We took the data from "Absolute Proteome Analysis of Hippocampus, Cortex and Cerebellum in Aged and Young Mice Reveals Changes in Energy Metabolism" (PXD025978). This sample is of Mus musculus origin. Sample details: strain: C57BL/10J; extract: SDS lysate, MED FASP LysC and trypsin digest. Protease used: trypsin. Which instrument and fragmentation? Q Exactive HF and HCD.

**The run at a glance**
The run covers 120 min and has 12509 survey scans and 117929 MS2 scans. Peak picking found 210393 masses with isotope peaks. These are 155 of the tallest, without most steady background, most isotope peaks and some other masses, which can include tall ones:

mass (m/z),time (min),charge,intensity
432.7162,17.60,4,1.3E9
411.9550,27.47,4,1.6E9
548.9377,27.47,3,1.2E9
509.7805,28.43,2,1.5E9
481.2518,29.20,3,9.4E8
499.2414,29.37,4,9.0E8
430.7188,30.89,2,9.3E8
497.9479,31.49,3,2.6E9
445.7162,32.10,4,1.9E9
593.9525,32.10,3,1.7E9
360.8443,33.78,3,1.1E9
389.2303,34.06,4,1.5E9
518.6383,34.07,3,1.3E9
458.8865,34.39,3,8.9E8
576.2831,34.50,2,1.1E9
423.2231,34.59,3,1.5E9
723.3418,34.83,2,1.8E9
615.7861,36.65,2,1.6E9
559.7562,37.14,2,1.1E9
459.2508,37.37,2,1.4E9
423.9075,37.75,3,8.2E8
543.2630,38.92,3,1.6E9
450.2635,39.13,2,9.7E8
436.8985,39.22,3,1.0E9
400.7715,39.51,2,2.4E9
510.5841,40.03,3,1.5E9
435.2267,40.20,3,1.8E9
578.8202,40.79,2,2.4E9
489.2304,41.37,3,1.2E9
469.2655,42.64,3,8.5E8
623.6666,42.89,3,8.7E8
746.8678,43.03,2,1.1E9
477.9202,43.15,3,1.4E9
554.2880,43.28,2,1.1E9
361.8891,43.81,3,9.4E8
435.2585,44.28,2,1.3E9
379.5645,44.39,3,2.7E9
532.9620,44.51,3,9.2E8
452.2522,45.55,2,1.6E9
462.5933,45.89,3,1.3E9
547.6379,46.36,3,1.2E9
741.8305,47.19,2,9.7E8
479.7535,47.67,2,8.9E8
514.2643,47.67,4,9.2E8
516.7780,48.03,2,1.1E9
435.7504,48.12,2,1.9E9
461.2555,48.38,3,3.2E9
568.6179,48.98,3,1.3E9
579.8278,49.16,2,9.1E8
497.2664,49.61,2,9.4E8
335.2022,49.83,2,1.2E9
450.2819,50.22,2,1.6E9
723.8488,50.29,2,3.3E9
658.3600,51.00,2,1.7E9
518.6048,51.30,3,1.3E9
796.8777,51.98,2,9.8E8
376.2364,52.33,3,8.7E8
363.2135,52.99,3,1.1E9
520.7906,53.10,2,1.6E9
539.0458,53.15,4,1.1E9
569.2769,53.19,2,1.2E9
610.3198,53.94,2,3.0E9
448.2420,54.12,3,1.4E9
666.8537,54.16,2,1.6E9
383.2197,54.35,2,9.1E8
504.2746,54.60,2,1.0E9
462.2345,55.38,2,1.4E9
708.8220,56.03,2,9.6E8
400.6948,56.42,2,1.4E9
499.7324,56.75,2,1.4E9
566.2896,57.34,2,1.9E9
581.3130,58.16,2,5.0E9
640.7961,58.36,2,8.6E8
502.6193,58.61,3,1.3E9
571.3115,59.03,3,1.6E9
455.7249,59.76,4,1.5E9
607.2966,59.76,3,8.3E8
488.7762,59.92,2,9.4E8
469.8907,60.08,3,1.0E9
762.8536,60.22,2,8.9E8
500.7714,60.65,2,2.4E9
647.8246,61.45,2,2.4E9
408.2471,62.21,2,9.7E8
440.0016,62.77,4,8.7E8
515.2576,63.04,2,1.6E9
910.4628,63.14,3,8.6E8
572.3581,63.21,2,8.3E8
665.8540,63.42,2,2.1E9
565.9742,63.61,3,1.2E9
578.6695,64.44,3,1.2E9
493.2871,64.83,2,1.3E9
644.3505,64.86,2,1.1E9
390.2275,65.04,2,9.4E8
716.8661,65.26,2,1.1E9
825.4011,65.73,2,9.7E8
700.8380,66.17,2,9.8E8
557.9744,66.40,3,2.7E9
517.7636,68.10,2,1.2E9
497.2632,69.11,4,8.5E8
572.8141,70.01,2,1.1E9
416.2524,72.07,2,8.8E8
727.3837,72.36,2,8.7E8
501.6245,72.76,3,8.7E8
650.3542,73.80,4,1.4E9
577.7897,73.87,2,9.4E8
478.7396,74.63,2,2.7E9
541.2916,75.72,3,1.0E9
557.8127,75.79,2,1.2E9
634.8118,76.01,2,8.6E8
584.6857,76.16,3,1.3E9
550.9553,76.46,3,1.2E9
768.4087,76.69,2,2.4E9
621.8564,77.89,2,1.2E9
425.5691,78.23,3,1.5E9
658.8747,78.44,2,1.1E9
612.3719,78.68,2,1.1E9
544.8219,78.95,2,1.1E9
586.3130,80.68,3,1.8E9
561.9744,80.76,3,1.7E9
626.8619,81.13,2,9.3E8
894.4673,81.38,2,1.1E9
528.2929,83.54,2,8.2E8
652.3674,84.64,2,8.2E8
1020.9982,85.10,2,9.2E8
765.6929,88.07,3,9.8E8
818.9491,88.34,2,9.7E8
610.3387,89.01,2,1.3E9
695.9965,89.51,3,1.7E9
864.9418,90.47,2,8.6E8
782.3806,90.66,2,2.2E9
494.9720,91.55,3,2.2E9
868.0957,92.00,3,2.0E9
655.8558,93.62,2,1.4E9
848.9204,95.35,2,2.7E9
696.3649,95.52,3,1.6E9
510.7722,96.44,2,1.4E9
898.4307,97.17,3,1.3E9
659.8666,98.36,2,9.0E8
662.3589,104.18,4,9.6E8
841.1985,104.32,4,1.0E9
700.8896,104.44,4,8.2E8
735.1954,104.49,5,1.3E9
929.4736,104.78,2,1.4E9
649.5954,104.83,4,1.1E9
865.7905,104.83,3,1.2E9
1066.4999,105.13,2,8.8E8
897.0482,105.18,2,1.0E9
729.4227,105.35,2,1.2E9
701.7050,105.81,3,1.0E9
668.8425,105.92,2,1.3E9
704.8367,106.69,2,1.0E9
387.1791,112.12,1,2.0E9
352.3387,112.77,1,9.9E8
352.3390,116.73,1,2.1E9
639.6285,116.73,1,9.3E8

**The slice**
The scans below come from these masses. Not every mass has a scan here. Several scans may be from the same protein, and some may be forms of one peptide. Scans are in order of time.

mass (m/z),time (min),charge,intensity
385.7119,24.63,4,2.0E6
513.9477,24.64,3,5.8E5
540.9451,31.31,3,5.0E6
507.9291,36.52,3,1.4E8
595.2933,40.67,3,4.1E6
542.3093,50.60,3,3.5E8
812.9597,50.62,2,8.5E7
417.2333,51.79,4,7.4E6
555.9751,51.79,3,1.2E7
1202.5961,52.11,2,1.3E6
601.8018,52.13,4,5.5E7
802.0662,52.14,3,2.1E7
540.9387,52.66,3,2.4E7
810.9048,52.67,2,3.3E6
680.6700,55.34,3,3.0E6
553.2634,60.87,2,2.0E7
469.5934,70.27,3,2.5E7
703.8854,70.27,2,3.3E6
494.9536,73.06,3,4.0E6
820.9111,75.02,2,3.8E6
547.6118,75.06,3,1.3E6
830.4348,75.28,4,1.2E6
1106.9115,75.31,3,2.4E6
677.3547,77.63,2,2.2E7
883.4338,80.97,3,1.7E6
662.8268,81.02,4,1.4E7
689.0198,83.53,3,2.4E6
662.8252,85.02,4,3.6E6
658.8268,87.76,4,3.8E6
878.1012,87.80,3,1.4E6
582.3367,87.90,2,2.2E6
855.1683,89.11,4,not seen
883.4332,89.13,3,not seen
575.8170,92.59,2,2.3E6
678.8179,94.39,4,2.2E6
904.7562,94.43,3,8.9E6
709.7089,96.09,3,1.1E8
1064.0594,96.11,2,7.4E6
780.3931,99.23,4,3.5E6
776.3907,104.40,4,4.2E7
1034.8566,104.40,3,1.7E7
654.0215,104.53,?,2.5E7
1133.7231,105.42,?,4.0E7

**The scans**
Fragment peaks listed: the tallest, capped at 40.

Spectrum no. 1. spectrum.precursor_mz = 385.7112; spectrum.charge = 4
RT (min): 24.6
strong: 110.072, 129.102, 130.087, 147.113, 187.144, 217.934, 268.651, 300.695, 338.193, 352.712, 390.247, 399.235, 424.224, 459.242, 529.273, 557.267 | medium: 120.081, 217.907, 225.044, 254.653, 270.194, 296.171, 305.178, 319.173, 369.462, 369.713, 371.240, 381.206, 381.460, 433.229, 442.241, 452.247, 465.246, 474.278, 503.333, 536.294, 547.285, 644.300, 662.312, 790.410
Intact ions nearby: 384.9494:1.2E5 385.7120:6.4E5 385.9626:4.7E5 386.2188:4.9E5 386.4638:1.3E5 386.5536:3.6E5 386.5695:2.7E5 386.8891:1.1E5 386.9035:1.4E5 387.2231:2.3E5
Call: RIEHTIDLRSGDK
Match confidence: very high
Protein: Adenylate cyclase type 8 (Adcy8, P97490)
Identified fragments: [(147.113, "y1"), (338.193, "y6++"), (790.410, "y7"), (452.247, "y8++"), (381.206, "y10+++"), (424.224, "y11+++"), (270.194, "b2"), (399.235, "b3"), (536.294, "b4"), (268.651, "b4++"), (319.173, "b5++"), (433.229, "b7++"), (465.246, "b12+++"), (129.102, "y1-H2O"), (130.087, "y1-NH3"), (371.240, "a3"), (381.460, "precursor-NH3++++"), (110.072, "Imm-H")]

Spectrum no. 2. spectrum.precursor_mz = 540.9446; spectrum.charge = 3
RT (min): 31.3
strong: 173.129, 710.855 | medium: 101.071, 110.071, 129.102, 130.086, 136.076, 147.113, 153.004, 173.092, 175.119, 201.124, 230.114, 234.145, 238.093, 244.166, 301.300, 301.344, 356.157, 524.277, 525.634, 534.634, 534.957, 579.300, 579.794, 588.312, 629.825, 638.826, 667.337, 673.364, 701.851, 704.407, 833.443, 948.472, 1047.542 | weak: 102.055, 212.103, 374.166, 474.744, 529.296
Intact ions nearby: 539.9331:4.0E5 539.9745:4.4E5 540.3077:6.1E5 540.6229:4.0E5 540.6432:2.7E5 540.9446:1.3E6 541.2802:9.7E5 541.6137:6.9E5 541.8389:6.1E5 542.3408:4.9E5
Call: SLSGTQVDEGVRSASK
Match confidence: very high
Protein: Dihydropyrimidinase-related protein 3 (Dpysl3, Q62188)
Identified fragments: [(147.113, "y1"), (234.145, "y2"), (704.407, "y7"), (833.443, "y8"), (948.472, "y9"), (474.744, "y9++"), (1047.542, "y10"), (524.277, "y10++"), (588.312, "y11++"), (638.826, "y12++"), (667.337, "y13++"), (710.855, "y14++"), (201.124, "b2"), (673.364, "b7"), (129.102, "y1-H2O"), (130.086, "y1-NH3"), (579.300, "y11-H2O++"), (579.794, "y11-NH3++"), (629.825, "y12-H2O++"), (701.851, "y14-H2O++"), (173.129, "a2"), (212.103, "TQ-H2O internal"), (230.114, "TQ internal"), (374.166, "SGTQ internal"), (101.071, "Imm-Q"), (102.055, "Imm-E")]

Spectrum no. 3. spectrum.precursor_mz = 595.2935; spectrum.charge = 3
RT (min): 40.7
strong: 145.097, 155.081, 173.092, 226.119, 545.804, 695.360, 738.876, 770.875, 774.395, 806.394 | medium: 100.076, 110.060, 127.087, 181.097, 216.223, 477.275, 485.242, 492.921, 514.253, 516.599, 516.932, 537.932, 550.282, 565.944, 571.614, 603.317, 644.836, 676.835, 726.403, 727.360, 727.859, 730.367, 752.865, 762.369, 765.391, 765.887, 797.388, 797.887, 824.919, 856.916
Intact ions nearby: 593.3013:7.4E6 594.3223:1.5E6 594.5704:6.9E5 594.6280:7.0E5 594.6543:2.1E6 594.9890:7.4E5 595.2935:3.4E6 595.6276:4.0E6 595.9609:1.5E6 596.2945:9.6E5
Call: unknown

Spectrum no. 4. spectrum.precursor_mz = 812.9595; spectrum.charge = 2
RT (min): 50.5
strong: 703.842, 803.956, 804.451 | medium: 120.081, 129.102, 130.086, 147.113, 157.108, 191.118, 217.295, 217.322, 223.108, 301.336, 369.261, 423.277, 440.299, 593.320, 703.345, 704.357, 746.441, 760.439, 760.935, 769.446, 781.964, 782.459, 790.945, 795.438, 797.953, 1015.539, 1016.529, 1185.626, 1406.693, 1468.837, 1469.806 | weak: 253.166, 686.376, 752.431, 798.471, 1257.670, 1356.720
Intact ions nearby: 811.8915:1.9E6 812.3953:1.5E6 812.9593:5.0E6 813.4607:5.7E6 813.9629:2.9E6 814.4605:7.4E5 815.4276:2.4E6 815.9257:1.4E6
Call: RIVAPPGGRSNITSLS
Match confidence: high
Protein: Dihydropyrimidinase-related protein 3 (Dpysl3, Q62188)
Identified fragments: [(1185.626, "y12"), (593.320, "y12++"), (1468.837, "y15"), (369.261, "b3"), (440.299, "b4"), (760.439, "b15++"), (704.357, "y7-NH3"), (253.166, "b2-NH3"), (423.277, "b4-NH3"), (803.956, "precursor-H2O++"), (804.451, "precursor-NH3++"), (760.935, "b15++ isotope")]

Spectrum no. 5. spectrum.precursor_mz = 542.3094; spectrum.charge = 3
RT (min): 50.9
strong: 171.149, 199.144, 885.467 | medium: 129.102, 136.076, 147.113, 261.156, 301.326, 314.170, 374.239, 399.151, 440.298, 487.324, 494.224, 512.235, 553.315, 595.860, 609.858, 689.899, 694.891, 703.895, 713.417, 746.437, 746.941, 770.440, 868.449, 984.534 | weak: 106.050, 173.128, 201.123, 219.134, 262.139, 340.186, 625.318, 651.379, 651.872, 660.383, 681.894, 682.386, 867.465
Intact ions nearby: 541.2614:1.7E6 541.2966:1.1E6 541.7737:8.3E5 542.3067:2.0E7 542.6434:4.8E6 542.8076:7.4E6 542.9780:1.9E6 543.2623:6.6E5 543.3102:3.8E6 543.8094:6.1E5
Call: RIVAPPGGRSNITSLS
Match confidence: high
Protein: Dihydropyrimidinase-related protein 3 (Dpysl3, Q62188)
Identified fragments: [(106.050, "y1"), (219.134, "y2"), (440.298, "b4"), (553.315, "b11++"), (609.858, "b12++"), (660.383, "b13++"), (703.895, "b14++"), (201.123, "y2-H2O"), (651.379, "b13-H2O++"), (651.872, "b13-NH3++"), (694.891, "b14-H2O++")]

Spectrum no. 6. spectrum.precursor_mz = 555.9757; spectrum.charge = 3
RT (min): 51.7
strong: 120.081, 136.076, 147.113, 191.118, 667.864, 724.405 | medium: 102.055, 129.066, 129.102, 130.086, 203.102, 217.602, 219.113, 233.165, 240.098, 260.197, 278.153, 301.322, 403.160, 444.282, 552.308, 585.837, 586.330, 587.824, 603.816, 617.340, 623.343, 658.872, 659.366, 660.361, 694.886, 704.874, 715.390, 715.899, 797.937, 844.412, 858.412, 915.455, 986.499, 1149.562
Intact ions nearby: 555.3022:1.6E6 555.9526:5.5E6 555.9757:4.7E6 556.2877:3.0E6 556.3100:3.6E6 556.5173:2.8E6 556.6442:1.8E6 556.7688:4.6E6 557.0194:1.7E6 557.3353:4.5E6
Call: AFITSTRQIVRDMK
Match confidence: high
Protein: Syntaxin-6 (Stx6, Q9JKK1)
Identified fragments: [(147.113, "y1"), (278.153, "y2"), (617.340, "y10++"), (667.864, "y11++"), (724.405, "y12++"), (797.937, "y13++"), (219.113, "b2"), (694.886, "b12++"), (129.102, "y1-H2O"), (130.086, "y1-NH3"), (715.899, "y12-NH3++"), (191.118, "a2"), (120.081, "Imm-F")]

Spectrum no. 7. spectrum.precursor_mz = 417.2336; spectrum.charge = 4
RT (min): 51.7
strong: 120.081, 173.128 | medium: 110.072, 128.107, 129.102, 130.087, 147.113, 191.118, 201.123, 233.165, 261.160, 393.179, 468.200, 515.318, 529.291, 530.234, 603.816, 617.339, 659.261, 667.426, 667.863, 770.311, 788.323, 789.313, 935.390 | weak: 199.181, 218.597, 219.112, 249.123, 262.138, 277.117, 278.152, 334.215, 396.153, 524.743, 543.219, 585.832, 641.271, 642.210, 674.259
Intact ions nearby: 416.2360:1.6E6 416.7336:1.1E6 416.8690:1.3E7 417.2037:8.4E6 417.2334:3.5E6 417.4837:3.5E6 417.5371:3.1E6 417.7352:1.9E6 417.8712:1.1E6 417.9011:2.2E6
The same neutral mass as scan 6, at another charge and at about the same time. Shared peaks include that scan's b2, y1, y2, y10++ and y11++.
Call: AFITSTRQIVRDMK
Match confidence: high
Protein: Syntaxin-6 (Stx6, Q9JKK1)
Identified fragments: [(147.113, "y1"), (278.152, "y2"), (393.179, "y3"), (617.339, "y10++"), (667.863, "y11++"), (219.112, "b2"), (129.102, "y1-H2O"), (130.087, "y1-NH3"), (191.118, "a2"), (120.081, "Imm-F")]

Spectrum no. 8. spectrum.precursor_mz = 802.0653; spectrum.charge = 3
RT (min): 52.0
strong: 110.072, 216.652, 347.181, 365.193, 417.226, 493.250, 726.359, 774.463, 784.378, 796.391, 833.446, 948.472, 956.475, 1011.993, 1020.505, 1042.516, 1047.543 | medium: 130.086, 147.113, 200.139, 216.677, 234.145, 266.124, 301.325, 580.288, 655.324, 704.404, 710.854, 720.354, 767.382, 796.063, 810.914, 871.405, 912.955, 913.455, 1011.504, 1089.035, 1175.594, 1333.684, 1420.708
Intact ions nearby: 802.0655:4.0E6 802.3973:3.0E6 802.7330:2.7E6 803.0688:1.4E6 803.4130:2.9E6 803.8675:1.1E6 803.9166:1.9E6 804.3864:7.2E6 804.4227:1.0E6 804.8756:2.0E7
Against scan 2, the neutral mass is about 783.36 Da heavier. The peaks in common include scan 2's y1, y2, y7, y8, y9, y10 and y14++.
Call: NLHQSGFSLSGTQVDEGVRSASK
Match confidence: very high
Protein: Dihydropyrimidinase-related protein 3 (Dpysl3, Q62188)
Identified fragments: [(147.113, "y1"), (234.145, "y2"), (704.404, "y7"), (833.446, "y8"), (417.226, "y8++"), (948.472, "y9"), (1047.543, "y10"), (1175.594, "y11"), (1333.684, "y13"), (1420.708, "y14"), (710.854, "y14++"), (810.914, "y16++"), (912.955, "y18++"), (956.475, "y19++"), (1020.505, "y20++"), (1089.035, "y21++"), (726.359, "y21+++"), (365.193, "b3"), (493.250, "b4"), (580.288, "b5"), (784.378, "b7"), (871.405, "b8"), (130.086, "y1-NH3"), (1011.504, "y20-H2O++"), (1011.993, "y20-NH3++"), (347.181, "b3-H2O"), (720.354, "b14-NH3++"), (200.139, "a2"), (796.063, "precursor-H2O+++"), (796.391, "precursor-NH3+++"), (266.124, "HQ internal"), (110.072, "Imm-H"), (913.455, "y18++ isotope")]

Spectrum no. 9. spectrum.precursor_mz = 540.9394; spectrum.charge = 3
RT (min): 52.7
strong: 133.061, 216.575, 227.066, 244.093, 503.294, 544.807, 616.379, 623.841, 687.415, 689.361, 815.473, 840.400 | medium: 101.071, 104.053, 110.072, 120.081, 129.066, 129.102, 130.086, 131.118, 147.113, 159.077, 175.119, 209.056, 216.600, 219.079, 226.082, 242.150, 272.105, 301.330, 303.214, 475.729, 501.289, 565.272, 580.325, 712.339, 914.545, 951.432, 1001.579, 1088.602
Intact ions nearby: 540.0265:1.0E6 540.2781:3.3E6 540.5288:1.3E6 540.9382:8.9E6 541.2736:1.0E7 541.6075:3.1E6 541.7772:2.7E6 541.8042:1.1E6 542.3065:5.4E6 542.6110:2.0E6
Call: DQMSASSVQALAERK
Match confidence: very high
Protein: Syntaxin-6 (Stx6, Q9JKK1)
Identified fragments: [(147.113, "y1"), (303.214, "y2"), (503.294, "y4"), (616.379, "y5"), (687.415, "y6"), (815.473, "y7"), (914.545, "y8"), (1001.579, "y9"), (501.289, "y9++"), (1088.602, "y10"), (544.807, "y10++"), (580.325, "y11++"), (623.841, "y12++"), (689.361, "y13++"), (244.093, "b2"), (129.102, "y1-H2O"), (130.086, "y1-NH3"), (226.082, "b2-H2O"), (227.066, "b2-NH3"), (159.077, "SA internal"), (219.079, "MS internal"), (101.071, "Imm-Q"), (104.053, "Imm-M")]

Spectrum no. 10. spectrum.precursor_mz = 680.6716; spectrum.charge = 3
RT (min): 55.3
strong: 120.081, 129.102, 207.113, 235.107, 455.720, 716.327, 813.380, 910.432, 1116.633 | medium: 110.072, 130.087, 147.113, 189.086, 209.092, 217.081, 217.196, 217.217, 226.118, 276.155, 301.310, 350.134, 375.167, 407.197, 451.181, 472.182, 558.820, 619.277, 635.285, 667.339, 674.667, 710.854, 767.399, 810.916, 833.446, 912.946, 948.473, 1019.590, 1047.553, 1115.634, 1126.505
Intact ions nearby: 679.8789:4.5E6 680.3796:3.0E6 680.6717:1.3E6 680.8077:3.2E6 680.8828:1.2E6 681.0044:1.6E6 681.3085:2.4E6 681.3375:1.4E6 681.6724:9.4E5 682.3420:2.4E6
Against scan 8, this peptide measures about 364.18 Da lighter. Recurring here: that scan's y1, y8, y9, y10, y14++ and y16++.
Call: QSGFSLSGTQVDEGVRSASK
Match confidence: high
Protein: Dihydropyrimidinase-related protein 3 (Dpysl3, Q62188)
Identified fragments: [(147.113, "y1"), (833.446, "y8"), (948.473, "y9"), (1047.553, "y10"), (667.339, "y13++"), (710.854, "y14++"), (767.399, "y15++"), (810.916, "y16++"), (129.102, "y1-H2O"), (130.087, "y1-NH3"), (674.667, "precursor-H2O+++"), (120.081, "Imm-F")]

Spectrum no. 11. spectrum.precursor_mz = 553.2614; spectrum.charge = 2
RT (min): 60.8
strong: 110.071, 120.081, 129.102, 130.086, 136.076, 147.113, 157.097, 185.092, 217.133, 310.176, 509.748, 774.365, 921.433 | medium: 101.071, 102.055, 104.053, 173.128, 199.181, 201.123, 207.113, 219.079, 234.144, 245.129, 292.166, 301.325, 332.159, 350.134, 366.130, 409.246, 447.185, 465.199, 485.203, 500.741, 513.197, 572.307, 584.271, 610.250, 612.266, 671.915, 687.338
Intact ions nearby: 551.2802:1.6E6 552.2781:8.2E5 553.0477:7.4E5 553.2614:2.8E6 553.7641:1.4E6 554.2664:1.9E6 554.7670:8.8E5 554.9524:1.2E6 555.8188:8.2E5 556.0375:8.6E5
Call: SPFSDYVYK
Match confidence: very high
Protein: Dihydropyrimidinase-related protein 3 (Dpysl3, Q62188)
Identified fragments: [(147.113, "y1"), (310.176, "y2"), (409.246, "y3"), (572.307, "y4"), (687.338, "y5"), (774.365, "y6"), (921.433, "y7"), (509.748, "y8++"), (185.092, "b2"), (332.159, "b3"), (129.102, "y1-H2O"), (130.086, "y1-NH3"), (292.166, "y2-H2O"), (500.741, "y8-H2O++"), (157.097, "a2"), (217.133, "PF-CO internal"), (245.129, "PF internal"), (350.134, "FSD internal"), (366.130, "SDY internal"), (447.185, "PFSD internal"), (465.199, "SDYV internal"), (513.197, "FSDY internal"), (610.250, "PFSDY internal"), (120.081, "Imm-F"), (136.076, "Imm-Y")]

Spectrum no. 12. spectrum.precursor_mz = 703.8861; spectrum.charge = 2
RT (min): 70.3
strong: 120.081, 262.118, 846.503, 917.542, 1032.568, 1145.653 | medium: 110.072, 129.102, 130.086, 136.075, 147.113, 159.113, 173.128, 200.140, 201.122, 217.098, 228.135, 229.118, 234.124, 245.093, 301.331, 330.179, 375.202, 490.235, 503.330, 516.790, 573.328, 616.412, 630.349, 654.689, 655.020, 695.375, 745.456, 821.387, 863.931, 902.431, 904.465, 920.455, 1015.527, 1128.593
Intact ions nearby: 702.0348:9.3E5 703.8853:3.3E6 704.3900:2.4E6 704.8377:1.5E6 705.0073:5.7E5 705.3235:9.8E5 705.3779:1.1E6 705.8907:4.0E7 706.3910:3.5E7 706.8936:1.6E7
Call: FNLDATELSIRK
Match confidence: very high
Protein: Syntaxin-6 (Stx6, Q9JKK1)
Identified fragments: [(147.113, "y1"), (503.330, "y4"), (616.412, "y5"), (745.456, "y6"), (846.503, "y7"), (917.542, "y8"), (1032.568, "y9"), (516.790, "y9++"), (1145.653, "y10"), (573.328, "y10++"), (630.349, "y11++"), (262.118, "b2"), (375.202, "b3"), (129.102, "y1-H2O"), (130.086, "y1-NH3"), (245.093, "b2-NH3"), (234.124, "a2"), (695.375, "precursor-NH3++"), (173.128, "LS-CO internal"), (200.140, "NL-CO internal"), (201.122, "LS internal"), (228.135, "NL internal"), (229.118, "LD internal"), (120.081, "Imm-F")]

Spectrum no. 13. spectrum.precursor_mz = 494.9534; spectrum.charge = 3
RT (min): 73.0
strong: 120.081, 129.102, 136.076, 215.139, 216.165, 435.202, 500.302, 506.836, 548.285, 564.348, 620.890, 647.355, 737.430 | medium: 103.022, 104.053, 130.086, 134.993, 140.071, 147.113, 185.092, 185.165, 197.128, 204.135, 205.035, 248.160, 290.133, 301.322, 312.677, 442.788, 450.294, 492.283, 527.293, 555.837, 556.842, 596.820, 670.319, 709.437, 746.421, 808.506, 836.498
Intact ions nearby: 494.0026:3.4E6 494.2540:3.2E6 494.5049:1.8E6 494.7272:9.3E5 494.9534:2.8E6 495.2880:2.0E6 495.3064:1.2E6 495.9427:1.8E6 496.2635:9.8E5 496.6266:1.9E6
Call: ELRGAPLVVICQGK
Match confidence: very high
Protein: Dihydropyrimidinase-related protein 3 (Dpysl3, Q62188)
Identified fragments: [(147.113, "y1"), (204.135, "y2"), (435.202, "y4"), (548.285, "y5"), (647.355, "y6"), (746.421, "y7"), (527.293, "b5"), (312.677, "b6++"), (737.430, "b7"), (836.498, "b8"), (129.102, "y1-H2O"), (130.086, "y1-NH3"), (215.139, "a2"), (709.437, "a7"), (808.506, "a8")]

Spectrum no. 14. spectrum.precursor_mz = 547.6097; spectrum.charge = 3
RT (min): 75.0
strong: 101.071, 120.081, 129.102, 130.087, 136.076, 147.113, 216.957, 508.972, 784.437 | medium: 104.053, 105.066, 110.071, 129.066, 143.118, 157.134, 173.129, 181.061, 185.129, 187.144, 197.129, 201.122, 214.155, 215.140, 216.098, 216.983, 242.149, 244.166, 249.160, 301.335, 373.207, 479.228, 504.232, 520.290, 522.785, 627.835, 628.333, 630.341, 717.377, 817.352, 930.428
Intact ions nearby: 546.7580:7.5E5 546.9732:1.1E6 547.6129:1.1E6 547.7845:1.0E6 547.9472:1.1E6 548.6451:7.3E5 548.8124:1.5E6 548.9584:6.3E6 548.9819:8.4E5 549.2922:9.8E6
Call: TIGSTYMAVSGLSPEK
Match confidence: high
Protein: Adenylate cyclase type 8 (Adcy8, P97490)
Identified fragments: [(147.113, "y1"), (373.207, "y3"), (630.341, "y6"), (717.377, "y7"), (215.140, "b2"), (129.102, "y1-H2O"), (130.087, "y1-NH3"), (197.129, "b2-H2O"), (187.144, "a2"), (244.166, "a3"), (104.053, "Imm-M"), (136.076, "Imm-Y")]

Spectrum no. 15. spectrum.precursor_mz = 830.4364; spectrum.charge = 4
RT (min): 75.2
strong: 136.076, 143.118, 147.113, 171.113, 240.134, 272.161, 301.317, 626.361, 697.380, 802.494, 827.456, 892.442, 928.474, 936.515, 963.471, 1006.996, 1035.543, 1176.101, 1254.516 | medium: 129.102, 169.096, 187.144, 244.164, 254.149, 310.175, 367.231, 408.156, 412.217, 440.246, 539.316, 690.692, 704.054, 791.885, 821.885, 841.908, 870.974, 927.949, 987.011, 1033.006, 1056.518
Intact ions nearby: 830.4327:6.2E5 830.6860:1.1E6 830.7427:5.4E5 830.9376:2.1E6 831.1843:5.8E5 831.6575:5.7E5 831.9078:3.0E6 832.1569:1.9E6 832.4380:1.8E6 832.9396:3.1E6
Call: AVTIATPATAAPAAVSAATTTSAQEEPAAAPEPRK
Match confidence: high
Protein: Serine/arginine repetitive matrix protein 1 (Srrm1, Q52KI8)
Identified fragments: [(147.113, "y1"), (626.361, "y5"), (936.515, "y9"), (841.908, "y16++"), (892.442, "y17++"), (927.949, "y18++"), (963.471, "y19++"), (1006.996, "y20++"), (1056.518, "y21++"), (1176.101, "y24++"), (171.113, "b2"), (272.161, "b3"), (129.102, "y1-H2O"), (254.149, "b3-H2O"), (367.231, "b4-H2O"), (539.316, "b6-H2O"), (143.118, "a2"), (244.164, "a3"), (169.096, "PA internal"), (240.134, "AAP internal"), (412.217, "PATAA internal")]

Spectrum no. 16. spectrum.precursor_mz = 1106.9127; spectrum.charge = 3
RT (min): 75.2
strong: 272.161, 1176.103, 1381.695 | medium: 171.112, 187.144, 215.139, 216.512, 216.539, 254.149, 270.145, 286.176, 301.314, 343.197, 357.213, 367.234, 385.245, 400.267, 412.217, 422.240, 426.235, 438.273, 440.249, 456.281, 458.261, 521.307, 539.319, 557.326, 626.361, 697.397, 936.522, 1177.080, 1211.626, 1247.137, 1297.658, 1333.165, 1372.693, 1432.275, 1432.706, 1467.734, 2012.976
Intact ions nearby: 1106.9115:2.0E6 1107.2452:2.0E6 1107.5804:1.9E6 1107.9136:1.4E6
Same neutral mass as scan 15, at another charge and at about the same time. Shared peaks include that scan's b2, b3, y5, y9 and y24++.
Call: AVTIATPATAAPAAVSAATTTSAQEEPAAAPEPRK
Match confidence: high
Protein: Serine/arginine repetitive matrix protein 1 (Srrm1, Q52KI8)
Identified fragments: [(400.267, "y3"), (626.361, "y5"), (697.397, "y6"), (936.522, "y9"), (2012.976, "y20"), (1176.103, "y24++"), (1211.626, "y25++"), (1247.137, "y26++"), (1297.658, "y27++"), (1333.165, "y28++"), (1381.695, "y29++"), (1467.734, "y31++"), (171.112, "b2"), (272.161, "b3"), (385.245, "b4"), (456.281, "b5"), (557.326, "b6"), (1372.693, "y29-H2O++"), (254.149, "b3-H2O"), (367.234, "b4-H2O"), (438.273, "b5-H2O"), (539.319, "b6-H2O"), (187.144, "TI-CO internal"), (215.139, "TI internal"), (270.145, "ATP internal"), (286.176, "TIA internal"), (412.217, "PATAA internal"), (426.235, "PAAVS internal")]

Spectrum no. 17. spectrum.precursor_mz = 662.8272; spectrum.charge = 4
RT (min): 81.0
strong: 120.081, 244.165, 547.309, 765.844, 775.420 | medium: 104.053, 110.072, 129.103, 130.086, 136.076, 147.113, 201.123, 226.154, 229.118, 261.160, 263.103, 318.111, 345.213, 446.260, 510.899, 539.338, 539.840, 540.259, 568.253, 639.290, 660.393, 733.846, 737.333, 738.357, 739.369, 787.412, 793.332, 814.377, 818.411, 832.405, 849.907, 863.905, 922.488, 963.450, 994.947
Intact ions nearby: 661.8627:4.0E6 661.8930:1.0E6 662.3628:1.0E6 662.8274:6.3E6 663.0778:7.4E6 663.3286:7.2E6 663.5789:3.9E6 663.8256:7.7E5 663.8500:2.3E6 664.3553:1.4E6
Call: MADLHAVPRGM(+15.99)YDGPVFDLTTTPK
Match confidence: very high
Protein: Dihydropyrimidinase-related protein 3 (Dpysl3, Q62188)
Identified fragments: [(147.113, "y1"), (244.165, "y2"), (345.213, "y3"), (446.260, "y4"), (547.309, "y5"), (660.393, "y6"), (775.420, "y7"), (922.488, "y8"), (318.111, "b3"), (568.253, "b5"), (639.290, "b6"), (738.357, "b7"), (737.333, "b13++"), (765.844, "b14++"), (510.899, "b14+++"), (814.377, "b15++"), (863.905, "b16++"), (994.947, "b18++"), (129.103, "y1-H2O"), (130.086, "y1-NH3"), (226.154, "y2-H2O"), (540.259, "a5"), (201.123, "DL-CO internal"), (229.118, "DL internal"), (263.103, "FD internal"), (104.053, "Imm-M"), (110.072, "Imm-H"), (120.081, "Imm-F"), (136.076, "Imm-Y")]

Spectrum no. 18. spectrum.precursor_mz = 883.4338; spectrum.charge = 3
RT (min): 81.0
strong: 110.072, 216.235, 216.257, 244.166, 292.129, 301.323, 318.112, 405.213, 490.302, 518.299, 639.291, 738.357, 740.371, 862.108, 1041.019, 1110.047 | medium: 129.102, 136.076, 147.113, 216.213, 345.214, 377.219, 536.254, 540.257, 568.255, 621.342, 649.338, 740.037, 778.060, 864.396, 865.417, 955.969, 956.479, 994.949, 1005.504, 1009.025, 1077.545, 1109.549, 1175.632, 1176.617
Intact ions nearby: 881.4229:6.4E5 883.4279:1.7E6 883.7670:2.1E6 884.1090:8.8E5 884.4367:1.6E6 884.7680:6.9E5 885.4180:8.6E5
The same neutral mass as scan 17, at another charge and at about the same time. Shared peaks include that scan's b3, b5, b6, b7, b18++, y1, y2 and y3.
Call: MADLHAVPRGM(+15.99)YDGPVFDLTTTPK
Match confidence: high
Protein: Dihydropyrimidinase-related protein 3 (Dpysl3, Q62188)
Identified fragments: [(147.113, "y1"), (244.166, "y2"), (345.214, "y3"), (1175.632, "y11"), (955.969, "y17++"), (1005.504, "y18++"), (1041.019, "y19++"), (1109.549, "y20++"), (318.112, "b3"), (568.255, "b5"), (639.291, "b6"), (738.357, "b7"), (994.949, "b18++"), (129.102, "y1-H2O"), (1009.025, "y19-CH4SO++"), (1077.545, "y20-CH4SO++"), (540.257, "a5"), (110.072, "Imm-H"), (136.076, "Imm-Y"), (1110.047, "y20++ isotope")]

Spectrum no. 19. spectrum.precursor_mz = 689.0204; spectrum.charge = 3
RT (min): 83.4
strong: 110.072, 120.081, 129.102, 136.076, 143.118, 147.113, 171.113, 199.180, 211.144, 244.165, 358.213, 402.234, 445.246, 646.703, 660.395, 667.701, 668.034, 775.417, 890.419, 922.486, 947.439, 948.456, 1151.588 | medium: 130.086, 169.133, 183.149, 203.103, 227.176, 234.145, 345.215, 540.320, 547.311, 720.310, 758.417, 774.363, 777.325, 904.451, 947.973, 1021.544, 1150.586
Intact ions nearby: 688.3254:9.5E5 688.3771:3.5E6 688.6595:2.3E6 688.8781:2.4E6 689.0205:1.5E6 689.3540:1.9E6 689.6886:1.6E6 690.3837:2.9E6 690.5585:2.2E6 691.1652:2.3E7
Against scan 18, this peptide measures about 583.24 Da lighter. Recurring here: that scan's y1, y2 and y3.
Call: AVPRGMYDGPVFDLTTTPK
Match confidence: very high
Protein: Dihydropyrimidinase-related protein 3 (Dpysl3, Q62188)
Identified fragments: [(147.113, "y1"), (244.165, "y2"), (345.215, "y3"), (547.311, "y5"), (660.395, "y6"), (775.417, "y7"), (922.486, "y8"), (947.973, "y17++"), (171.113, "b2"), (890.419, "b8"), (947.439, "b9"), (129.102, "y1-H2O"), (130.086, "y1-NH3"), (143.118, "a2"), (203.103, "TT internal"), (720.310, "PRGMYD internal"), (120.081, "Imm-F"), (136.076, "Imm-Y")]

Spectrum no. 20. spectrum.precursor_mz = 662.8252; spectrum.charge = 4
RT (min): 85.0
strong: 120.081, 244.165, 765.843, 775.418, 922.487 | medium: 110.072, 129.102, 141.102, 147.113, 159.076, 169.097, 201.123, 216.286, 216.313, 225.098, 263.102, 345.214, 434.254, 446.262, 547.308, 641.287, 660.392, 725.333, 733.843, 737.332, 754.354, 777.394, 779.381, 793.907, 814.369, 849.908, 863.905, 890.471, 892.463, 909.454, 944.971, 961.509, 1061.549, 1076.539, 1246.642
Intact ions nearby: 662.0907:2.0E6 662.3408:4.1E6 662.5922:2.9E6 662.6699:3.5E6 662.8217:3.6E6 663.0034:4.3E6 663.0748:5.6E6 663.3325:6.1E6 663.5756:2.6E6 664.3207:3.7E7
The same neutral mass as scan 18, at another charge, but 4 min later. A modification may sit on another residue here, which would move the fragments between the two sites. The peaks in common include that scan's y1, y2 and y3.
Call: M(+15.99)ADLHAVPRGMYDGPVFDLTTTPK
Match confidence: high
Other candidates: MADLHAVPRGM(+15.99)YDGPVFDLTTTPK (very low)
Same sequence; the site is what is uncertain.
Protein: Dihydropyrimidinase-related protein 3 (Dpysl3, Q62188)
Identified fragments, taking the likeliest candidate: [(147.113, "y1"), (244.165, "y2"), (345.214, "y3"), (446.262, "y4"), (547.308, "y5"), (660.392, "y6"), (775.418, "y7"), (922.487, "y8"), (754.354, "b7"), (737.332, "b13++"), (765.843, "b14++"), (814.369, "b15++"), (863.905, "b16++"), (129.102, "y1-H2O"), (263.102, "FD internal"), (110.072, "Imm-H"), (120.081, "Imm-F")]

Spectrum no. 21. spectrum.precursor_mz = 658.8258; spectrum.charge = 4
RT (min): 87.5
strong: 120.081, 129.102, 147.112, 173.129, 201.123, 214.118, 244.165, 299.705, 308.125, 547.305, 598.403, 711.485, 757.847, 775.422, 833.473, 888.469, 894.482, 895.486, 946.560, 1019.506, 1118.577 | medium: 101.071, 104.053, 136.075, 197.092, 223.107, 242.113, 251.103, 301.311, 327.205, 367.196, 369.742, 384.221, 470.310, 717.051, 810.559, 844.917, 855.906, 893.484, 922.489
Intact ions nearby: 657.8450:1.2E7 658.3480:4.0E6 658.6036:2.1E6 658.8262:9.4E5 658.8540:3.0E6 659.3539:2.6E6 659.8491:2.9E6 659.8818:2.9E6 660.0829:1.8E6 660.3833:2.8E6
Against scan 20, this peptide measures about 16.00 Da lighter. Shared peaks include scan 20's y1, y2, y5, y7 and y8. Moved by the same mass, divided by the ion's charge: scan 20's b14++ to 757.847, b16++ to 855.906.
Call: MADLHAVPRGMYDGPVFDLTTTPK
Match confidence: high
Protein: Dihydropyrimidinase-related protein 3 (Dpysl3, Q62188)
Identified fragments: [(147.112, "y1"), (244.165, "y2"), (547.305, "y5"), (775.422, "y7"), (922.489, "y8"), (757.847, "b14++"), (855.906, "b16++"), (129.102, "y1-H2O"), (327.205, "y3-H2O"), (104.053, "Imm-M"), (120.081, "Imm-F"), (136.075, "Imm-Y")]

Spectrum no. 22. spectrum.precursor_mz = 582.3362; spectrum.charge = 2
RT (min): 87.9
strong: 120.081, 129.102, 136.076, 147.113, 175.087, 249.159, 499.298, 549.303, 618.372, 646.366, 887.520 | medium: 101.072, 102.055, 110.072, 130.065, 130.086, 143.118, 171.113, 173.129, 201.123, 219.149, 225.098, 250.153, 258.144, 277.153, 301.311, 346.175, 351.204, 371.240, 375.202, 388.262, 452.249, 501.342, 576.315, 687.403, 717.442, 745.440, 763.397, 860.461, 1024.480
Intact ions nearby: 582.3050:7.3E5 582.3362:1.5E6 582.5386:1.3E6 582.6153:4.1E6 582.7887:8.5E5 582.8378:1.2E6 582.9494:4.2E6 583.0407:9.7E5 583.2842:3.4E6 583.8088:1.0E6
Call: YISIADIQIK
Match confidence: very high
Protein: Striatin-interacting proteins 2 (Strip2, Q8C9H6)
Identified fragments: [(147.113, "y1"), (388.262, "y3"), (501.342, "y4"), (687.403, "y6"), (887.520, "y8"), (277.153, "b2"), (129.102, "y1-H2O"), (130.086, "y1-NH3"), (346.175, "b3-H2O"), (249.159, "a2"), (101.072, "Imm-Q"), (136.076, "Imm-Y")]

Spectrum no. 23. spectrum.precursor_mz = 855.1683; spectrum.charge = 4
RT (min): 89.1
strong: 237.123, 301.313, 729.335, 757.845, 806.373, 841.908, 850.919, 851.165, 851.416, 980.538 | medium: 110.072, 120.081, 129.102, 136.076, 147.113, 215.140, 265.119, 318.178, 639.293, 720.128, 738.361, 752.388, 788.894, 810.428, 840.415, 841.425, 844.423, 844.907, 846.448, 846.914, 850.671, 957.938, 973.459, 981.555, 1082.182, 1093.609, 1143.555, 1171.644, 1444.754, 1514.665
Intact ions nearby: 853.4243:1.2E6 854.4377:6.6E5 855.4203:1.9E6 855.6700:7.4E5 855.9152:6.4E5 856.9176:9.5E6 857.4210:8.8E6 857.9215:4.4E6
Call: MADLHAVPRGMYDGPVFDLTTTPKGGTPAGSTR isolated at M+1
Match confidence: low
Protein: Dihydropyrimidinase-related protein 3 (Dpysl3, Q62188), if the peptide is right
Identified fragments: [(1444.754, "y15"), (639.293, "b6"), (738.361, "b7"), (729.335, "b13++"), (1514.665, "b14"), (757.845, "b14++"), (806.373, "b15++"), (237.123, "y5-H2O++"), (846.914, "b16-H2O++"), (850.671, "precursor-NH3++++"), (110.072, "Imm-H"), (120.081, "Imm-F"), (136.076, "Imm-Y"), (850.919, "precursor-NH3++++ isotope"), (851.165, "precursor-NH3++++ 2nd isotope"), (851.416, "precursor-NH3++++ 3rd isotope")]

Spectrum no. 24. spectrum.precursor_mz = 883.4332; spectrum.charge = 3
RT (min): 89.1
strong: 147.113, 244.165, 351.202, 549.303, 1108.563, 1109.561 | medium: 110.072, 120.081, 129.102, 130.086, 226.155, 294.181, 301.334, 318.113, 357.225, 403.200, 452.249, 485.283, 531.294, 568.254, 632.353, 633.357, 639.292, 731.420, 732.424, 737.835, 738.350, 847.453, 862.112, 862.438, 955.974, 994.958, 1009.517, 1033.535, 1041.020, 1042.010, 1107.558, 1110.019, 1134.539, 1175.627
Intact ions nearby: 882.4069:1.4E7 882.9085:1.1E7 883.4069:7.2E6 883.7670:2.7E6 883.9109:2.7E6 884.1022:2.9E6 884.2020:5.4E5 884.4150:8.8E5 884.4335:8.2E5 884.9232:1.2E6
Same precursor as scan 18, but 8 min later. Recurring here: that scan's b7, b18++, y1, y2, y11, y17++, y19++ and y20++.
Call: MADLHAVPRGM(+15.99)YDGPVFDLTTTPK
Match confidence: high
Protein: Dihydropyrimidinase-related protein 3 (Dpysl3, Q62188)
Identified fragments: [(147.113, "y1"), (244.165, "y2"), (1175.627, "y11"), (955.974, "y17++"), (1041.020, "y19++"), (1109.561, "y20++"), (318.113, "b3"), (568.254, "b5"), (639.292, "b6"), (738.350, "b7"), (994.958, "b18++"), (129.102, "y1-H2O"), (130.086, "y1-NH3"), (226.155, "y2-H2O"), (110.072, "Imm-H"), (120.081, "Imm-F")]

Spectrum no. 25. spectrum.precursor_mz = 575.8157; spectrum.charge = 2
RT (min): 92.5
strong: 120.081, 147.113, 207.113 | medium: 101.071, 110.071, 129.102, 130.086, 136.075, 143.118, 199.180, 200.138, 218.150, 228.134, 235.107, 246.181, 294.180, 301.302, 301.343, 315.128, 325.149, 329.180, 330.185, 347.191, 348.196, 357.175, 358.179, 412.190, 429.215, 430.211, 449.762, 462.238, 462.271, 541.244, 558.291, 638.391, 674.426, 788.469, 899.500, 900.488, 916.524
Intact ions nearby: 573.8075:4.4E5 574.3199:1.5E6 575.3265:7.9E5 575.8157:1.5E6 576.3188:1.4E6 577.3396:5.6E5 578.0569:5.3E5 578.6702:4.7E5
Call: SFQNVLCLVK
Match confidence: very high
Protein: Somatostatin receptor type 2 (Sstr2, P30875)
Identified fragments: [(147.113, "y1"), (246.181, "y2"), (462.271, "y4"), (674.426, "y6"), (788.469, "y7"), (916.524, "y8"), (235.107, "b2"), (129.102, "y1-H2O"), (130.086, "y1-NH3"), (899.500, "y8-NH3"), (207.113, "a2"), (330.185, "LCL internal"), (430.211, "NVLC internal"), (101.071, "Imm-Q"), (120.081, "Imm-F")]

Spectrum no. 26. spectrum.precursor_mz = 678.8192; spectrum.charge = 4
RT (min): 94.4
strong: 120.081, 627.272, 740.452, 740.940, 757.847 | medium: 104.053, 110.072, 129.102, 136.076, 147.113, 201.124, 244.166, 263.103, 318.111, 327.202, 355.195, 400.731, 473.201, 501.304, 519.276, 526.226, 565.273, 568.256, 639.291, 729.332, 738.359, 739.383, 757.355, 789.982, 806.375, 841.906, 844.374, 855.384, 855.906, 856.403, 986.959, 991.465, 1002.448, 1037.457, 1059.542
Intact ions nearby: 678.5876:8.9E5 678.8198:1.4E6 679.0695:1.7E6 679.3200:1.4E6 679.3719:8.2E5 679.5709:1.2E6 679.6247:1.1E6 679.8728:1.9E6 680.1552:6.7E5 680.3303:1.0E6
Compared with scan 21, this peptide measures about 79.97 Da heavier. Shared peaks include scan 21's b14++, b16++, y1 and y2. Shifted by that mass: scan 21's y5 to 627.272, y7 to 855.384, y8 to 1002.448.
Call: MADLHAVPRGMYDGPVFDLTTT(+79.97)PK
Match confidence: high
Protein: Dihydropyrimidinase-related protein 3 (Dpysl3, Q62188)
Identified fragments: [(147.113, "y1"), (244.166, "y2"), (526.226, "y4"), (627.272, "y5"), (855.384, "y7"), (1002.448, "y8"), (318.111, "b3"), (568.256, "b5"), (639.291, "b6"), (738.359, "b7"), (729.332, "b13++"), (757.847, "b14++"), (806.375, "b15++"), (855.906, "b16++"), (986.959, "b18++"), (129.102, "y1-H2O"), (327.202, "y3-H3PO4"), (263.103, "FD internal"), (104.053, "Imm-M"), (110.072, "Imm-H"), (120.081, "Imm-F"), (136.076, "Imm-Y"), (856.403, "b16++ isotope")]

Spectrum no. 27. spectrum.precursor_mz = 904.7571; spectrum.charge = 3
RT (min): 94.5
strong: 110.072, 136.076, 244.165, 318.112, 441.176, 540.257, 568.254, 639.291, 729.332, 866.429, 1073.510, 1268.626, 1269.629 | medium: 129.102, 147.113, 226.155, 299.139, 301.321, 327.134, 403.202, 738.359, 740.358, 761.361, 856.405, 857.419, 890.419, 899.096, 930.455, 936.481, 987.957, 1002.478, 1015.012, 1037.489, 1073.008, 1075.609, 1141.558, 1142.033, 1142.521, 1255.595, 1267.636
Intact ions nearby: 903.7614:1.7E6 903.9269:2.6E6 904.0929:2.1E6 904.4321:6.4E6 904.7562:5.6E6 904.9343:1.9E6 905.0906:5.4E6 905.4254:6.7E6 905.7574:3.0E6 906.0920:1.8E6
The same neutral mass as scan 26, in a different charge state and at about the same time. Recurring here: scan 26's b3, b5, b6, b7, b13++, y1 and y2.
Call: MADLHAVPRGMYDGPVFDLTTT(+79.97)PK
Match confidence: low
Other candidates: MADLHAVPRGMYDGPVFDLTT(+79.97)TPK (very low); MADLHAVPRGMYDGPVFDLT(+79.97)TTPK (very low)
Same sequence; the site is what is uncertain.
Protein: Dihydropyrimidinase-related protein 3 (Dpysl3, Q62188)
Identified fragments, taking the likeliest candidate: [(147.113, "y1"), (244.165, "y2"), (740.358, "y6"), (1255.595, "y11"), (987.957, "y17++"), (1037.489, "y18++"), (1073.008, "y19++"), (318.112, "b3"), (568.254, "b5"), (639.291, "b6"), (738.359, "b7"), (729.332, "b13++"), (129.102, "y1-H2O"), (226.155, "y2-H2O"), (540.257, "a5"), (110.072, "Imm-H"), (136.076, "Imm-Y"), (1073.510, "y19++ isotope")]

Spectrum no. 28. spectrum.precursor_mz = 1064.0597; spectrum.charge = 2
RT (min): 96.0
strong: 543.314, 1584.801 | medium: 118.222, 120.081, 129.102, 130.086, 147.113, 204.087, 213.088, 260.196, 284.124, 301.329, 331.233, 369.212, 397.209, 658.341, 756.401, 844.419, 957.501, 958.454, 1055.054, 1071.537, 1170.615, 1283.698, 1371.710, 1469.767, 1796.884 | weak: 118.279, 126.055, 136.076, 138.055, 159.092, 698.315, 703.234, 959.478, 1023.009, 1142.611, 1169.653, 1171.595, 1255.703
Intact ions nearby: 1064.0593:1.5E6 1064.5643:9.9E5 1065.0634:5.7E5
Call: GRIAVGSDSDLVIWDPDALK
Match confidence: very high
Protein: Dihydropyrimidinase-related protein 3 (Dpysl3, Q62188)
Identified fragments: [(147.113, "y1"), (260.196, "y2"), (331.233, "y3"), (543.314, "y5"), (658.341, "y6"), (844.419, "y7"), (957.501, "y8"), (1169.653, "y10"), (1371.710, "y12"), (756.401, "b8"), (958.454, "b10"), (1071.537, "b11"), (1170.615, "b12"), (1283.698, "b13"), (1469.767, "b14"), (1584.801, "b15"), (1796.884, "b17"), (129.102, "y1-H2O"), (130.086, "y1-NH3"), (1142.611, "a12"), (1255.703, "a13"), (1055.054, "precursor-H2O++"), (213.088, "DP internal"), (284.124, "PDA internal"), (397.209, "PDAL internal"), (159.092, "Imm-W")]

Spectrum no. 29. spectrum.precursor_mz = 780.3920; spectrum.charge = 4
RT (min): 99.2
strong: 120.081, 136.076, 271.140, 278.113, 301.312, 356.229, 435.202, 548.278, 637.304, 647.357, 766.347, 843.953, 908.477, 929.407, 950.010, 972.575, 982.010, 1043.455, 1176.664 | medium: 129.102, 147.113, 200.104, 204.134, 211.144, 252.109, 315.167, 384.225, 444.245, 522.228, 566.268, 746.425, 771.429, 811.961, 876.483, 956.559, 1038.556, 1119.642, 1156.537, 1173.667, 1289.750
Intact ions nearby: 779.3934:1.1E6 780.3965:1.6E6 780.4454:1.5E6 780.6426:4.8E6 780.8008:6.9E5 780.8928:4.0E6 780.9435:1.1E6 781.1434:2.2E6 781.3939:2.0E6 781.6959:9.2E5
Against scan 13, the neutral mass is about 1635.70 Da heavier. The peaks in common include that scan's y1, y2, y4, y6 and y7.
Call: NHQSVAEYNIFEGM(+15.99)ELRGAPLVVICQGK
Match confidence: very high
Protein: Dihydropyrimidinase-related protein 3 (Dpysl3, Q62188)
Identified fragments: [(147.113, "y1"), (204.134, "y2"), (435.202, "y4"), (647.357, "y6"), (746.425, "y7"), (956.559, "y9"), (843.953, "y16++"), (908.477, "y17++"), (982.010, "y18++"), (1038.556, "y19++"), (252.109, "b2"), (566.268, "b5"), (637.304, "b6"), (766.347, "b7"), (929.407, "b8"), (1043.455, "b9"), (522.228, "b9++"), (1156.537, "b10"), (129.102, "y1-H2O"), (315.167, "y3-NH3"), (811.961, "y16-CH4SO++"), (876.483, "y17-CH4SO++"), (950.010, "y18-CH4SO++"), (211.144, "PL internal"), (278.113, "YN internal"), (120.081, "Imm-F"), (136.076, "Imm-Y")]
Probable second peptide in the scan: AGAALGFGTDNVILIK, charge 2, m/z 780.44; its peaks: b3 200.104, b4 271.140, b5 384.225, y9 972.575, y10 1119.642, y11 1176.664, y12 1289.750

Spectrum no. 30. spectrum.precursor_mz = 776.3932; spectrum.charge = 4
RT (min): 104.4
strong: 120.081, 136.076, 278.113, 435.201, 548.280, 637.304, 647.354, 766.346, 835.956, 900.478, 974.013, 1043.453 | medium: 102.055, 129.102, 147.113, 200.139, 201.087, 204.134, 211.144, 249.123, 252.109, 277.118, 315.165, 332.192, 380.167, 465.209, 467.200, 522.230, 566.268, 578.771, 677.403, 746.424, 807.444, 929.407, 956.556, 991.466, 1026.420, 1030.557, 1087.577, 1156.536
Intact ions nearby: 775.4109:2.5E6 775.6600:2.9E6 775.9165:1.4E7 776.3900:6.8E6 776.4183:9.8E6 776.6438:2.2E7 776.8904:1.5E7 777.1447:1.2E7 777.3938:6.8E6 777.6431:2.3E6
Against scan 29, the neutral mass is about 16.00 Da lighter. The peaks in common include that scan's b9++, b10, y1, y2, y4, y6, y7 and y9. Moved by the same mass, divided by the ion's charge: that scan's y16++ to 835.956, y17++ to 900.478, y18++ to 974.013, y19++ to 1030.557.
Call: NHQSVAEYNIFEGMELRGAPLVVICQGK
Match confidence: very high
Protein: Dihydropyrimidinase-related protein 3 (Dpysl3, Q62188)
Identified fragments: [(147.113, "y1"), (204.134, "y2"), (332.192, "y3"), (435.201, "y4"), (548.280, "y5"), (647.354, "y6"), (746.424, "y7"), (956.556, "y9"), (677.403, "y13++"), (807.444, "y15++"), (835.956, "y16++"), (900.478, "y17++"), (974.013, "y18++"), (1030.557, "y19++"), (1087.577, "y20++"), (252.109, "b2"), (380.167, "b3"), (467.200, "b4"), (566.268, "b5"), (637.304, "b6"), (766.346, "b7"), (929.407, "b8"), (465.209, "b8++"), (1043.453, "b9"), (522.230, "b9++"), (1156.536, "b10"), (578.771, "b10++"), (129.102, "y1-H2O"), (315.165, "y3-NH3"), (1026.420, "b9-NH3"), (201.087, "AE internal"), (211.144, "PL internal"), (249.123, "FE-CO internal"), (277.118, "FE internal"), (278.113, "YN internal"), (102.055, "Imm-E"), (120.081, "Imm-F"), (136.076, "Imm-Y")]

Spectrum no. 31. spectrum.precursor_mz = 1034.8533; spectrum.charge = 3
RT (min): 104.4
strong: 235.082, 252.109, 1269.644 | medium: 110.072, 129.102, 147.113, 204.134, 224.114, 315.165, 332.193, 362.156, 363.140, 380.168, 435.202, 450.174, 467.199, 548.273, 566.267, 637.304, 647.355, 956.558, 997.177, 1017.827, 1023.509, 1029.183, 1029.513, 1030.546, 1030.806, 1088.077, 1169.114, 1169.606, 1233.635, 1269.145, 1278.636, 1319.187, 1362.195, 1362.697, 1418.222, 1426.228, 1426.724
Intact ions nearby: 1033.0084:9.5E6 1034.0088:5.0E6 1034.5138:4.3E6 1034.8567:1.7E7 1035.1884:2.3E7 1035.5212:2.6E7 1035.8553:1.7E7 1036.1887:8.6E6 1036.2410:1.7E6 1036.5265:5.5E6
Same neutral mass as scan 30, in a different charge state and at about the same time. The peaks in common include scan 30's b6, y1, y2, y3, y4, y6, y9 and y19++.
Call: NHQSVAEYNIFEGMELRGAPLVVICQGK
Match confidence: high
Protein: Dihydropyrimidinase-related protein 3 (Dpysl3, Q62188)
Identified fragments: [(147.113, "y1"), (204.134, "y2"), (332.193, "y3"), (435.202, "y4"), (647.355, "y6"), (956.558, "y9"), (1030.546, "y19++"), (1169.114, "y21++"), (1233.635, "y22++"), (1269.145, "y23++"), (1362.195, "y25++"), (1426.228, "y26++"), (252.109, "b2"), (380.168, "b3"), (467.199, "b4"), (566.267, "b5"), (637.304, "b6"), (129.102, "y1-H2O"), (315.165, "y3-NH3"), (235.082, "b2-NH3"), (362.156, "b3-H2O"), (363.140, "b3-NH3"), (450.174, "b4-NH3"), (224.114, "a2"), (1029.183, "precursor-NH3+++"), (110.072, "Imm-H"), (1029.513, "precursor-NH3+++ isotope"), (1169.606, "y21++ isotope"), (1269.644, "y23++ isotope"), (1362.697, "y25++ isotope"), (1426.724, "y26++ isotope")]

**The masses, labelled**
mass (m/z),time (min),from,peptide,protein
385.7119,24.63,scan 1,RIEHTIDLRSGDK,Adcy8
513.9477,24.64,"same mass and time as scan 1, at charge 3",RIEHTIDLRSGDK,Adcy8
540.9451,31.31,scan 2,SLSGTQVDEGVRSASK,Dpysl3
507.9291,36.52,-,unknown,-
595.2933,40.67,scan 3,unknown,-
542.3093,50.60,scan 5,RIVAPPGGRSNITSLS,Dpysl3
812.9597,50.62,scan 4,RIVAPPGGRSNITSLS,Dpysl3
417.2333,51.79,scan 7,AFITSTRQIVRDMK,Stx6
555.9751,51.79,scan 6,AFITSTRQIVRDMK,Stx6
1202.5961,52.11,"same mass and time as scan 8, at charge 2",NLHQSGFSLSGTQVDEGVRSASK,Dpysl3
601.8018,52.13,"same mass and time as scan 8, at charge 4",NLHQSGFSLSGTQVDEGVRSASK,Dpysl3
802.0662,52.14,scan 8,NLHQSGFSLSGTQVDEGVRSASK,Dpysl3
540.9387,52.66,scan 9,DQMSASSVQALAERK,Stx6
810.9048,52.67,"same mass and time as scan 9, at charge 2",DQMSASSVQALAERK,Stx6
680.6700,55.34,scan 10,QSGFSLSGTQVDEGVRSASK,Dpysl3
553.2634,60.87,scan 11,SPFSDYVYK,Dpysl3
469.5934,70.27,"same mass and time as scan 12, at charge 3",FNLDATELSIRK,Stx6
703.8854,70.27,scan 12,FNLDATELSIRK,Stx6
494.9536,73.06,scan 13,ELRGAPLVVICQGK,Dpysl3
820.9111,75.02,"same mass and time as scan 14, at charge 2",TIGSTYMAVSGLSPEK,Adcy8
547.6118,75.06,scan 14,TIGSTYMAVSGLSPEK,Adcy8
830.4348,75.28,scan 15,AVTIATPATAAPAAVSAATTTSAQEEPAAAPEPRK,Srrm1
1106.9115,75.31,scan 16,AVTIATPATAAPAAVSAATTTSAQEEPAAAPEPRK,Srrm1
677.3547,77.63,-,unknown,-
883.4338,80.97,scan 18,MADLHAVPRGM(+15.99)YDGPVFDLTTTPK,Dpysl3
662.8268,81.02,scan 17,MADLHAVPRGM(+15.99)YDGPVFDLTTTPK,Dpysl3
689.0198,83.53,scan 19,AVPRGMYDGPVFDLTTTPK,Dpysl3
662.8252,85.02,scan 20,M(+15.99)ADLHAVPRGMYDGPVFDLTTTPK (site uncertain),Dpysl3
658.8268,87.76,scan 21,MADLHAVPRGMYDGPVFDLTTTPK,Dpysl3
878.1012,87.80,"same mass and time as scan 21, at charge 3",MADLHAVPRGMYDGPVFDLTTTPK,Dpysl3
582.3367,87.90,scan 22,YISIADIQIK,Strip2
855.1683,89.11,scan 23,MADLHAVPRGMYDGPVFDLTTTPKGGTPAGSTR isolated at M+1 (uncertain),"Dpysl3, if the peptide is right"
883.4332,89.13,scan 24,MADLHAVPRGM(+15.99)YDGPVFDLTTTPK,Dpysl3
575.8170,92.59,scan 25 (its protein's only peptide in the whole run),SFQNVLCLVK,Sstr2 (rests on one peptide)
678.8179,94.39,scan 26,MADLHAVPRGMYDGPVFDLTTT(+79.97)PK,Dpysl3
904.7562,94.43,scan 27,MADLHAVPRGMYDGPVFDLTTT(+79.97)PK (site uncertain),Dpysl3
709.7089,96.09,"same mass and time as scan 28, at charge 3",GRIAVGSDSDLVIWDPDALK,Dpysl3
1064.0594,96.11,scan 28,GRIAVGSDSDLVIWDPDALK,Dpysl3
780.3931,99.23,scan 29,NHQSVAEYNIFEGM(+15.99)ELRGAPLVVICQGK,Dpysl3
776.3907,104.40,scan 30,NHQSVAEYNIFEGMELRGAPLVVICQGK,Dpysl3
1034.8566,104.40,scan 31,NHQSVAEYNIFEGMELRGAPLVVICQGK,Dpysl3
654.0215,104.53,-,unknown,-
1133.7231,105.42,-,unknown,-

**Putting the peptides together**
- Scans 1 and 14: 2 peptides of Adenylate cyclase type 8 (Adcy8, P97490). These scans cover residues 668-680 and 1033-1048 of its 1249 residues.
- Scans 2, 4, 5, 8, 10, 11, 13, 17, 18, 19, 20, 21, 24, 26, 27, 28, 29, 30 and 31: 10 peptides of Dihydropyrimidinase-related protein 3 (Dpysl3, Q62188). These scans cover residues 399-418, 424-451, 472-480, 488-511 and 532-570 of its 570 residues. Scan 23 may belong here too.
- Scans 6, 7, 9 and 12: 3 peptides of Syntaxin-6 (Stx6, Q9JKK1). These scans cover residues 78-118 of its 255 residues.